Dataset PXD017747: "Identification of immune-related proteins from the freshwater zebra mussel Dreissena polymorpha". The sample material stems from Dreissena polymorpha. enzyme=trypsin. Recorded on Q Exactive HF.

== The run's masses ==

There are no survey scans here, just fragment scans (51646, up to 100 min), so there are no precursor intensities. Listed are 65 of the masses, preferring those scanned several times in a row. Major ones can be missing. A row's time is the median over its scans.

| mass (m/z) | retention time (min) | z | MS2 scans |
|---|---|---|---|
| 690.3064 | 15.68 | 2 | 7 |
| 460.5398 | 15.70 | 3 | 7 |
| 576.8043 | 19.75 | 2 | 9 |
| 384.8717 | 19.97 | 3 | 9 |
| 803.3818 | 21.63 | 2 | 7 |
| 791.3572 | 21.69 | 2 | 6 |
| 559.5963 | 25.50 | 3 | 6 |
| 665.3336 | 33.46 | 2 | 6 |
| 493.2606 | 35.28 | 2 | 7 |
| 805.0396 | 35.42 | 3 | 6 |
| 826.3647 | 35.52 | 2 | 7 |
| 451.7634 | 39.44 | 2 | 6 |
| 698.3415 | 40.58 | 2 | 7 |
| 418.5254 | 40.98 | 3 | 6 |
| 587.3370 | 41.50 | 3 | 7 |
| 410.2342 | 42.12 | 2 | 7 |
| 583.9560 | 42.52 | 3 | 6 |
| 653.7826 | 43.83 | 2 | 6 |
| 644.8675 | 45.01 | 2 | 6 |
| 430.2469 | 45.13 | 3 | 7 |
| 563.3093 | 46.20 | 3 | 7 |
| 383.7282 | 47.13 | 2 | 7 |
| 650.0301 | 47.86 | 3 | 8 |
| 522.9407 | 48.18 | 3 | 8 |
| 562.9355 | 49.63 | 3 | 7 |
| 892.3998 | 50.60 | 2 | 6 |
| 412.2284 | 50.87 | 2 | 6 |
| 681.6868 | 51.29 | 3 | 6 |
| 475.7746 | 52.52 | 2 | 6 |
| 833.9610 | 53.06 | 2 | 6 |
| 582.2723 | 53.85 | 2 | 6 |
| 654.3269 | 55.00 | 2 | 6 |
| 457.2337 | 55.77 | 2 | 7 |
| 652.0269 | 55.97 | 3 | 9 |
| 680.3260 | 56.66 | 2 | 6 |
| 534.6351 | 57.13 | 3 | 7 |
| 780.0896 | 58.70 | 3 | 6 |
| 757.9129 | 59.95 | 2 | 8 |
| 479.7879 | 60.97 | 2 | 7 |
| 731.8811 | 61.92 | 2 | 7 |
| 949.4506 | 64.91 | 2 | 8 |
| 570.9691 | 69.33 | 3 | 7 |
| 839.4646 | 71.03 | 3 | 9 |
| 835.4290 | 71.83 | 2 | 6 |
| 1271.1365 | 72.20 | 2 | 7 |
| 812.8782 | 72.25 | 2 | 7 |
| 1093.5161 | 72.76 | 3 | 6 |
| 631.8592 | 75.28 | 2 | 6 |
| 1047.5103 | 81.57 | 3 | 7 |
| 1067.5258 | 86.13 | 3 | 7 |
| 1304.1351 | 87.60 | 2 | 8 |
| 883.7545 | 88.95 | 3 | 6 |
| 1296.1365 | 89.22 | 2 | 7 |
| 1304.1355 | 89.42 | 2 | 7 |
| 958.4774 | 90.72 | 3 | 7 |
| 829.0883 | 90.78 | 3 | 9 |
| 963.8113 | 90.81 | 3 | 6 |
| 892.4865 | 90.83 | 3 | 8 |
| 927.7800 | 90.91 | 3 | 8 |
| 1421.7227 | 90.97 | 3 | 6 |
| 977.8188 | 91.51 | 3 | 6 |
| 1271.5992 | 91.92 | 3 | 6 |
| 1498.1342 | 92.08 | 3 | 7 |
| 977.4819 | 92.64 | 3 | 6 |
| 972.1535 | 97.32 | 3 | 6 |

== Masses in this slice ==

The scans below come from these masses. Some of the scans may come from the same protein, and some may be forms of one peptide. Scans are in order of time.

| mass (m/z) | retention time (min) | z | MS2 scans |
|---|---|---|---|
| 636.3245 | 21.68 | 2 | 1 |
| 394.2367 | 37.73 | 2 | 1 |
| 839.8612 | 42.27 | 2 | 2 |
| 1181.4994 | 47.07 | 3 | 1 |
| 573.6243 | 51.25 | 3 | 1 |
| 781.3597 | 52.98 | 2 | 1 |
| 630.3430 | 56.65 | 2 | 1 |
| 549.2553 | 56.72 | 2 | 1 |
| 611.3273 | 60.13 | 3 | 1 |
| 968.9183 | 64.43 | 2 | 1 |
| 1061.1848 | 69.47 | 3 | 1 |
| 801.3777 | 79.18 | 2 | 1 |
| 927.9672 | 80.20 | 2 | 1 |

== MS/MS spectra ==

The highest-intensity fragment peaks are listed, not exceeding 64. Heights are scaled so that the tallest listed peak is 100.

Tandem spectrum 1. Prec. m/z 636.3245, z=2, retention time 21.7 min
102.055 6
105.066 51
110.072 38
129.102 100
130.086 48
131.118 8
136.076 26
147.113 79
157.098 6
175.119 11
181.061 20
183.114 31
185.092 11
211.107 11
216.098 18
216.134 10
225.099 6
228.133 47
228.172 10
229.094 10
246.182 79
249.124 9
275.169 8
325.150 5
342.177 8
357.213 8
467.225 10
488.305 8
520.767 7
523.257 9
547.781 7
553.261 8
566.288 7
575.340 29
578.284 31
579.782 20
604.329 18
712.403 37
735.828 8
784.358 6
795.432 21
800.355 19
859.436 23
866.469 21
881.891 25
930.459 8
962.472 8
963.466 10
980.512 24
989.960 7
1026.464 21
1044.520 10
Peaks accounted for: immonium E at 102.055, immonium H at 110.072, y1-18 at 129.102, y1-17 at 130.086, y1 at 147.113, b2-17 at 211.107, int H(ox)A at 225.099, b2 at 228.133, y2-18 at 228.172, int NN at 229.094, y2 at 246.182, b3-17 at 325.150, b3 at 342.177, y3-18 at 357.213, int H(ox)ALE at 467.225, y4 at 488.305, y10-64^2 at 547.781, y10^2 at 579.782, prec-64^2 at 604.329, y6 at 712.403, y7-64 at 795.432, y7 at 859.436, y8-64 at 866.469, y8 at 930.459, b9-64 at 962.472, y9-64 at 980.512, b9 at 1026.464, y9 at 1044.520
Shortlist:
#1 LNNAM(ox)H(ox)ALEVK (prob. 45%)
#2 something else (prob. 55%)

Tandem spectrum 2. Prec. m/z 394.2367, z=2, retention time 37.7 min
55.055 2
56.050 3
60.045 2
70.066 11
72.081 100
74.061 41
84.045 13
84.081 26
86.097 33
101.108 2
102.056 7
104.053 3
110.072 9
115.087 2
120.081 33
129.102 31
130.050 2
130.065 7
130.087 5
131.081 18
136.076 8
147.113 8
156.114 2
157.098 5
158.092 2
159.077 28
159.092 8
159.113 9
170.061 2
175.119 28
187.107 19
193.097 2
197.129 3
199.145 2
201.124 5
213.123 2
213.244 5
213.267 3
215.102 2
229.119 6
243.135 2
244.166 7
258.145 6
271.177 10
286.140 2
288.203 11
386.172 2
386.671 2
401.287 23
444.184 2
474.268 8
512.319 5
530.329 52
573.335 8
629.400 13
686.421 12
Peaks accounted for: immonium V at 72.081, a1 at 74.061, immonium E-18 at 84.045, immonium L/I at 86.097, immonium E at 102.056, int GV-28 at 129.102, a2 at 131.081, int GV at 157.098, y1-17 at 158.092, b2 at 159.077, y1 at 175.119, int VE-28 at 201.124, int VE at 229.119, int EI at 243.135, b3 at 258.145, y2-17 at 271.177, int GVE at 286.140, y2 at 288.203, y3 at 401.287, y4-18 at 512.319, y4 at 530.329, y5 at 629.400, y6 at 686.421
Shortlist:
#1 TGVEIIR (prob. 99%)

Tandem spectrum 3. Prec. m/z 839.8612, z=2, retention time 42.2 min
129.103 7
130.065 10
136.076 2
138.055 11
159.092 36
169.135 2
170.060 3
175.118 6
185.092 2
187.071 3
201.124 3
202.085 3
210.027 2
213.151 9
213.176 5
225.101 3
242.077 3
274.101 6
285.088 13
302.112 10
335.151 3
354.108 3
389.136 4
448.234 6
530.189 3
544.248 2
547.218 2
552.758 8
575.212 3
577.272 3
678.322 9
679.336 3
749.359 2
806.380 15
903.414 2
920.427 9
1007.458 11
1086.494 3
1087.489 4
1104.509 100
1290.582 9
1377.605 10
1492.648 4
Peaks accounted for: immonium W at 159.092, y1 at 175.118, int PS at 185.092, int GE at 187.071, int SGE at 274.101, b2 at 302.112, y2 at 335.151, y3 at 448.234, y10-17^2 at 544.248, a5 at 547.218, y10^2 at 552.758, b5 at 575.212, y4 at 577.272, y5 at 678.322, y6 at 749.359, y7 at 806.380, y8-17 at 903.414, y8 at 920.427, y9 at 1007.458, y10-18 at 1086.494, y10-17 at 1087.489, y10 at 1104.509, y12 at 1290.582, y13 at 1377.605, y14 at 1492.648
Shortlist:
#1 WDSGEPSNGATELC(cam)R (prob. 99%)

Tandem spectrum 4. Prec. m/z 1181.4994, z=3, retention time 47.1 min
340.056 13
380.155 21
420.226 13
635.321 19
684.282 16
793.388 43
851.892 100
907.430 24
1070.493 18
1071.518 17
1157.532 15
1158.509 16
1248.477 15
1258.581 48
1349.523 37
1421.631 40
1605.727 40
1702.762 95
Peaks accounted for: y3 at 420.226, y5 at 635.321, b6-17 at 684.282, y7 at 793.388, y15^2 at 851.892, y8 at 907.430, y9 at 1070.493, y10 at 1157.532, y11 at 1258.581, y12 at 1421.631, y14 at 1605.727, y15 at 1702.762
Shortlist:
#1 QTVENENN(deam)FC(cam)EGEKC(cam)PPSYTSYNSANTC(cam)LK (prob. 30%)
#2 QTVENEN(deam)NFC(cam)EGEKC(cam)PPSYTSYNSANTC(cam)LK (prob. 25%)
#3 QTVEN(deam)ENNFC(cam)EGEKC(cam)PPSYTSYNSANTC(cam)LK (prob. 20%)
#4 Q(deam)TVENENNFC(cam)EGEKC(cam)PPSYTSYNSANTC(cam)LK (prob. 10%)
#5 something else (prob. 15%)

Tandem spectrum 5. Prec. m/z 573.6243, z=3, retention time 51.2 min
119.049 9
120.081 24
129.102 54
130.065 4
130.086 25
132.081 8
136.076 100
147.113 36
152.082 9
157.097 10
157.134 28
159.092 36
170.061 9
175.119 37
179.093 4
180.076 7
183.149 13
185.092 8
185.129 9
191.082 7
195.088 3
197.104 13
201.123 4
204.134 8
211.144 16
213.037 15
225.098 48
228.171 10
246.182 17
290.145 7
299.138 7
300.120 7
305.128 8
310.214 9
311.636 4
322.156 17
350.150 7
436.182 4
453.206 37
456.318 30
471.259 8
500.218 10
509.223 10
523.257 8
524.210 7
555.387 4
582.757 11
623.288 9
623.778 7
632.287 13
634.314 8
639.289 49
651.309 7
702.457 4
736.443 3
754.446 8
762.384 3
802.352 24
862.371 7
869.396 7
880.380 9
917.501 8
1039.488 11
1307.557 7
Peaks accounted for: immonium Y at 136.076, a2 at 157.134, immonium W at 159.092, y1 at 175.119, b2 at 185.129, y2 at 290.145, y4-17^2 at 311.636, y3-17 at 436.182, y3 at 453.206, y4 at 639.289, b8 at 754.446, y5 at 802.352, b9 at 917.501, y10 at 1307.557
Shortlist:
#1 AIVKPSGTYYWYDR (prob. 98%)
Probably mixed in: HSPSDLENHFVPLVK, 3+, precursor 573.63. Ions: y1 at 147.113, b2 at 225.098, y2 at 246.182, y4 at 456.318, b5 at 524.210, y5 at 555.387, y6 at 702.457, b8 at 880.380

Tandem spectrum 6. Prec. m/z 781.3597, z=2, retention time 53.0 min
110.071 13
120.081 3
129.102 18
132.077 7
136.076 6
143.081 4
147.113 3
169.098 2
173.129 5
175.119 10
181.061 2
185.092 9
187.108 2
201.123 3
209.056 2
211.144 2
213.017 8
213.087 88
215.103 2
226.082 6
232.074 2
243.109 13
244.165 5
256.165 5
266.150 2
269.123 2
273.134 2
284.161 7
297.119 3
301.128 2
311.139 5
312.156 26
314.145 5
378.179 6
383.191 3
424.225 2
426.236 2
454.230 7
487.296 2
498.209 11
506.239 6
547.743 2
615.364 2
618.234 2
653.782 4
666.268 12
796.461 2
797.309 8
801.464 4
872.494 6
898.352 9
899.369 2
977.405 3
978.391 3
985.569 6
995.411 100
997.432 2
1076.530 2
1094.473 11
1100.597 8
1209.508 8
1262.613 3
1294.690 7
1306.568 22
Peaks accounted for: y1-18 at 129.102, b2 at 143.081, y1 at 147.113, int PD-28 at 185.092, int DV-28 at 187.108, y2-17 at 201.123, int IP at 211.144, int PD at 213.087, int DV at 215.103, int C(cam)A at 232.074, b3 at 256.165, int PDV at 312.156, y3 at 378.179, y8^2 at 498.209, y4 at 506.239, y9^2 at 547.743, int PTMC(cam)Q at 618.234, y11^2 at 653.782, y5 at 666.268, y6 at 797.309, y7 at 898.352, y8-18 at 977.405, y8-17 at 978.391, y8 at 995.411, y9 at 1094.473, y10 at 1209.508, y11 at 1306.568
Shortlist:
#1 AAIPDVPTMC(cam)QC(cam)AK (prob. 99%)

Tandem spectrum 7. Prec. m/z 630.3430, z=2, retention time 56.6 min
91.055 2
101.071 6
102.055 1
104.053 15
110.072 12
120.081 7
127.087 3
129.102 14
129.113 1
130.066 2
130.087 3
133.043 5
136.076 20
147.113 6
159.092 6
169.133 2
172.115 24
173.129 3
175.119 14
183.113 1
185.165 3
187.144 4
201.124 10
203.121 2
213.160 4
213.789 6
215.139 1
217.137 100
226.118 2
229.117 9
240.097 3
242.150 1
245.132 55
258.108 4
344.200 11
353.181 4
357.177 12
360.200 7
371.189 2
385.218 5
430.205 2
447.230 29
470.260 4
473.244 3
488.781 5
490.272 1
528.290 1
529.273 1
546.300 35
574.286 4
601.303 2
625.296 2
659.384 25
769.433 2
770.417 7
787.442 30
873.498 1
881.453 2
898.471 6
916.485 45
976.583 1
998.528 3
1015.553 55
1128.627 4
Peaks accounted for: immonium Q at 101.071, immonium E at 102.055, immonium M at 104.053, immonium R at 129.113, y1 at 175.119, int IV-28 at 185.165, int VE-28 at 201.124, int IV at 213.160, a2 at 217.137, int VE at 229.117, int EQ-18 at 240.097, int QI at 242.150, b2 at 245.132, int EQ at 258.108, b3 at 344.200, int VEQ at 357.177, y3 at 360.200, y7-18^2 at 385.218, y4-17 at 430.205, y4 at 447.230, int IVEQ at 470.260, b4 at 473.244, y5-18 at 528.290, y5-17 at 529.273, y5 at 546.300, b5 at 601.303, y6 at 659.384, y7-18 at 769.433, y7-17 at 770.417, y7 at 787.442, y8-18 at 898.471, y8 at 916.485, y9-17 at 998.528, y9 at 1015.553, y10 at 1128.627
Shortlist:
#1 MIVEQIVSGQR (prob. 75%)
#2 something else (prob. 25%)

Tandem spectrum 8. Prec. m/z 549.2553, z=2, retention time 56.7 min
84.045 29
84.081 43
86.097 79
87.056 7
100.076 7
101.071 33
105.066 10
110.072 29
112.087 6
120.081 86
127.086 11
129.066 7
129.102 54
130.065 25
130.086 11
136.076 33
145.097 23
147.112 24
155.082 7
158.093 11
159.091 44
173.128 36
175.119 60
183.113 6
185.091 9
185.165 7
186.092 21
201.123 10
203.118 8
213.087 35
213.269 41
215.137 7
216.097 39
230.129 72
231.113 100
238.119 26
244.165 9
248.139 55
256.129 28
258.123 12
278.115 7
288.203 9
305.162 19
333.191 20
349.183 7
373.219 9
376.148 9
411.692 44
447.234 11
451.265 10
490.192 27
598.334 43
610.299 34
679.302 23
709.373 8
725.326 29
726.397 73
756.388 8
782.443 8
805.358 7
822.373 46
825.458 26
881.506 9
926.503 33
Peaks accounted for: immonium Q-17 at 84.045, immonium K-17 at 84.081, immonium N at 87.056, a1 at 101.071, immonium F at 120.081, y1-18 at 129.102, y1-17 at 130.086, immonium Y at 136.076, y1 at 147.112, immonium W at 159.091, a2 at 248.139, b2-18 at 258.123, y2 at 333.191, int PDY at 376.148, y6^2 at 411.692, y3 at 447.234, int PDYN at 490.192, y4 at 610.299, y5 at 725.326, y6-17 at 805.358, y6 at 822.373
Shortlist:
#1 QFPDYNWK (prob. 99%)
Probably mixed in: ATTVQFYLR, 2+, precursor 549.80. Ions: y1 at 175.119, y2 at 288.203, y3 at 451.265, y4 at 598.334, y5 at 726.397, y6 at 825.458, y7 at 926.503

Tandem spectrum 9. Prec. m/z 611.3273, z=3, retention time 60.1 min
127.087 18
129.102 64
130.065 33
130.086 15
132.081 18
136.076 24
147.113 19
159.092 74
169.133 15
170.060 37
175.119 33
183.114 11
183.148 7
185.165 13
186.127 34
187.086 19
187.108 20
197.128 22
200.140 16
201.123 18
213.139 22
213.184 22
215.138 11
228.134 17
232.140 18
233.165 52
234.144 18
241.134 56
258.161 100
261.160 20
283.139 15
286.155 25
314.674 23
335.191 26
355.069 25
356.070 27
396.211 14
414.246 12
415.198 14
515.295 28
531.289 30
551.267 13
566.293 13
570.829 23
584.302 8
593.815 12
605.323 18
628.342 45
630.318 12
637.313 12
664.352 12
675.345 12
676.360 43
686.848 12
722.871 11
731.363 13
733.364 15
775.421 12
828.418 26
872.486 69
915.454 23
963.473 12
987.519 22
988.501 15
Peaks accounted for: y1-18 at 129.102, y1-17 at 130.086, y1 at 147.113, immonium W at 159.092, y2 at 234.144, a2 at 258.161, b2 at 286.155, y3 at 335.191, y6 at 605.323, y7 at 676.360, y9 at 872.486
Shortlist:
#1 WVFLNGKDPVANGVTSK (prob. 99%)

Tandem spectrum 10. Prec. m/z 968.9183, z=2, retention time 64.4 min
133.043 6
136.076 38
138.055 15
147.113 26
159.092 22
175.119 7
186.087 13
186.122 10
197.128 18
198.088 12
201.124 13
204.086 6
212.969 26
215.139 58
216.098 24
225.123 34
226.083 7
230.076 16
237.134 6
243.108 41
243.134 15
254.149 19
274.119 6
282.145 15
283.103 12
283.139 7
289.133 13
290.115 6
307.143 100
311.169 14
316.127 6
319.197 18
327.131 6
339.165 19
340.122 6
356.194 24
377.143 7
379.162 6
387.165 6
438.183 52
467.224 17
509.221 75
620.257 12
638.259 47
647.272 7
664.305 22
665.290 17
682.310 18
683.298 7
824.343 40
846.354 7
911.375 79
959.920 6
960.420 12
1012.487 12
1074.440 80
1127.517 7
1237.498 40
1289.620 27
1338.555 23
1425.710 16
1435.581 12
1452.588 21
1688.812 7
Peaks accounted for: immonium C(cam) at 133.043, immonium Y at 136.076, y1 at 147.113, immonium W at 159.092, int GQ at 186.087, int NT-18 at 198.088, a2 at 215.139, int NT at 216.098, b2-18 at 225.123, int QN at 243.108, b2 at 243.134, int SW at 274.119, b3-18 at 282.145, y2-18 at 289.133, y2-17 at 290.115, y2 at 307.143, int WE at 316.127, int YY at 327.131, b4-18 at 339.165, int LGGQ at 356.194, int NTY at 379.162, int WEA at 387.165, y3 at 438.183, b5-18 at 467.224, y4 at 509.221, y5-18 at 620.257, y5 at 638.259, b7-18 at 682.310, b7-17 at 683.298, y6 at 824.343, b8-17 at 846.354, y7 at 911.375, prec-18^2 at 959.920, prec-18^2+i at 960.420, y8 at 1074.440, y9 at 1237.498, y10 at 1338.555, y11-17 at 1435.581, y11 at 1452.588
Shortlist:
#1 ELGGQNTYYSWEAMC(cam)K (prob. 99%)

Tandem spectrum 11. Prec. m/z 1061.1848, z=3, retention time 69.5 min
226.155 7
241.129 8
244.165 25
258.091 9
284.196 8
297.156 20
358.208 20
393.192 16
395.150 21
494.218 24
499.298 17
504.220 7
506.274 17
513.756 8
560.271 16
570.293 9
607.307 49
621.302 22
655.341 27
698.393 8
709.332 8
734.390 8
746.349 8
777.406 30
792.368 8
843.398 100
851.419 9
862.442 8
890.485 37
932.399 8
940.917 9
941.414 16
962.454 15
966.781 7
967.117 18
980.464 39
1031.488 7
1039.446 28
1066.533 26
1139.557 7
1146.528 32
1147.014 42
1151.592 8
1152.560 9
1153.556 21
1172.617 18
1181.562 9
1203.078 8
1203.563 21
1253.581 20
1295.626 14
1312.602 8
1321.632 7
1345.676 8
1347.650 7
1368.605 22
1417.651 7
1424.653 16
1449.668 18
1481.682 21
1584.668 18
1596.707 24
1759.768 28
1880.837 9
Peaks accounted for: y2-18 at 226.155, y2 at 244.165, int PC(cam) at 258.091, b3 at 284.196, y3 at 358.208, int PC(cam)H at 395.150, int PC(cam)HV at 494.218, y5 at 560.271, b12^2 at 655.341, y6 at 746.349, b7 at 777.406, y7 at 843.398, b8 at 890.485, y8-18 at 962.454, y24^3 at 966.781, y24^3+i at 967.117, y8 at 980.464, y19^2 at 1146.528, b11 at 1172.617, y20^2 at 1203.078, y10 at 1253.581, y22-17^2 at 1312.602, y11 at 1368.605, y24^2 at 1449.668, y12 at 1481.682, y13 at 1596.707, y14 at 1759.768
Shortlist:
#1 GLLPC(cam)HVLPGQHLYDIDC(cam)IHPWSDNPK (prob. 99%)

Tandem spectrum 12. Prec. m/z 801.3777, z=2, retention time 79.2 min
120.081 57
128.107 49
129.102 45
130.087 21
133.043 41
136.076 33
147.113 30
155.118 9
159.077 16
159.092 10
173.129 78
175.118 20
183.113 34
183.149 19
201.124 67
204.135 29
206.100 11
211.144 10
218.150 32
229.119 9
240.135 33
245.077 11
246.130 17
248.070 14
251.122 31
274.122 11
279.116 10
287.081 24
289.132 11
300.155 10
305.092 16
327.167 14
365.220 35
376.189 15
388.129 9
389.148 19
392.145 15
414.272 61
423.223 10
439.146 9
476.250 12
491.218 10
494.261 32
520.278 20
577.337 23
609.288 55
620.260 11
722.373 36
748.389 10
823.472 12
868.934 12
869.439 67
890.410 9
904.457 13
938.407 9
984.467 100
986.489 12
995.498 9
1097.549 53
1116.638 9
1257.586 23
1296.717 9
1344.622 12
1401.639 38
Peaks accounted for: immonium F at 120.081, y1-18 at 129.102, y1-17 at 130.087, immonium C(cam) at 133.043, y1 at 147.113, int TG at 159.077, a2 at 173.129, b2-18 at 183.113, b2 at 201.124, y2 at 218.150, int LD at 229.119, b3-18 at 240.135, int DE at 245.077, int SC(cam) at 248.070, int C(cam)L at 274.122, int GSC(cam)-18 at 287.081, int GSC(cam) at 305.092, b4-18 at 327.167, y3 at 365.220, int LDF at 376.189, int C(cam)LD at 389.148, int DEF at 392.145, y4-18 at 476.250, y4 at 494.261, y5 at 609.288, y6 at 722.373, y7 at 869.439, y8 at 984.467, y9 at 1097.549, y10 at 1257.586, y11 at 1344.622, y12 at 1401.639
Shortlist:
#1 VTGSC(cam)LDFIDEFAK (prob. 99%)

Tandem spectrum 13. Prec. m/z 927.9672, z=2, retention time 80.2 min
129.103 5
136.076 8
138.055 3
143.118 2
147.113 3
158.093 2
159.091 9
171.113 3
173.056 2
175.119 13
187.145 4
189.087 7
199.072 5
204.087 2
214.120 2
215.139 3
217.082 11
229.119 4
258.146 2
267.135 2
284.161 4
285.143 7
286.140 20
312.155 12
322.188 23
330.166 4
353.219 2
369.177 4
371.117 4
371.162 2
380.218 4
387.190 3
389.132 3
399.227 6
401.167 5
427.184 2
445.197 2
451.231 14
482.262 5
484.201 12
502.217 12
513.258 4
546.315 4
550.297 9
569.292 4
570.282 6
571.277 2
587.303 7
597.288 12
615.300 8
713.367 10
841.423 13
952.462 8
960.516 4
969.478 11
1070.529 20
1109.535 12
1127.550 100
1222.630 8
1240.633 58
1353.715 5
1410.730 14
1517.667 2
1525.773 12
Peaks accounted for: immonium Y at 136.076, int GL-28 at 143.118, y1-17 at 158.093, int GL at 171.113, int DG at 173.056, y1 at 175.119, int TI-28 at 187.145, a2 at 189.087, b2-18 at 199.072, int TI at 215.139, b2 at 217.082, int ID at 229.119, int IDG at 286.140, b3-18 at 312.155, y2 at 322.188, b3 at 330.166, int TIDG at 387.190, int IDGL at 399.227, b4-18 at 427.184, b4 at 445.197, y3 at 451.231, b5-18 at 484.201, b5 at 502.217, y4 at 550.297, a6 at 587.303, b6-18 at 597.288, b6 at 615.300, y5 at 713.367, y6 at 841.423, y7-17 at 952.462, y7 at 969.478, y8 at 1070.529, y9-18 at 1109.535, y9 at 1127.550, y10-18 at 1222.630, y10 at 1240.633, y11 at 1353.715, y12 at 1410.730, y13 at 1525.773
Shortlist:
#1 DTIDGLLGTQQYVEFR (prob. 99%)

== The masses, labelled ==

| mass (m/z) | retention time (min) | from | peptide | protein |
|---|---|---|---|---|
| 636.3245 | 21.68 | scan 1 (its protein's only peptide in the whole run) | LNNAM(ox)H(ox)ALEVK (only a guess) | C1q domain-containing protein (A0A9D3Y575), if the peptide is right (rests on one peptide) |
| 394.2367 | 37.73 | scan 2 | TGVEIIR | Heat shock protein 60 (A0A9D4HIY9) |
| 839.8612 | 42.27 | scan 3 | WDSGEPSNGATELC(cam)R | C-type lectin domain-containing protein (A0A9D4G1U8) |
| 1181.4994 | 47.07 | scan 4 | QTVENENN(deam)FC(cam)EGEKC(cam)PPSYTSYNSANTC(cam)LK (only a guess) | C-type lectin domain-containing protein (A0A9D4G1U8), if the peptide is right |
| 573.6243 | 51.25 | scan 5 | AIVKPSGTYYWYDR | C-type lectin domain-containing protein (A0A9D4G1U8) |
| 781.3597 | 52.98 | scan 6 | AAIPDVPTMC(cam)QC(cam)AK | Uncharacterized protein (A0A9D4D5V9) |
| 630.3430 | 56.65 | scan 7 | MIVEQIVSGQR (uncertain) | - |
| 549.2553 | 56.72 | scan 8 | QFPDYNWK | Uncharacterized protein (A0A9D4D5V9) |
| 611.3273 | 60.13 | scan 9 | WVFLNGKDPVANGVTSK | C-type lectin domain-containing protein (A0A9D4G1U8) |
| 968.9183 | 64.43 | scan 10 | ELGGQNTYYSWEAMC(cam)K | Uncharacterized protein (A0A9D4D5V9) |
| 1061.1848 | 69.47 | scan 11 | GLLPC(cam)HVLPGQHLYDIDC(cam)IHPWSDNPK | Uncharacterized protein (A0A9D4D5V9) |
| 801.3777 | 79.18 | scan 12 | VTGSC(cam)LDFIDEFAK | Uncharacterized protein (A0A9D4D5V9) |
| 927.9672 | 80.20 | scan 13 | DTIDGLLGTQQYVEFR | Uncharacterized protein (A0A9D4D5V9) |

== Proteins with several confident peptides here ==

- Scans 3, 5 and 9: 3 peptides of C-type lectin domain-containing protein (DPMN_135408, A0A9D4G1U8). These scans cover residues 210-255 of its 267 residues. Scan 4 may belong here too.
- Scans 6, 8, 10, 11, 12 and 13: 6 peptides of Uncharacterized protein (DPMN_045243, A0A9D4D5V9). These scans cover residues 46-53, 67-82, 87-116, 144-170 and 230-243 of its 250 residues.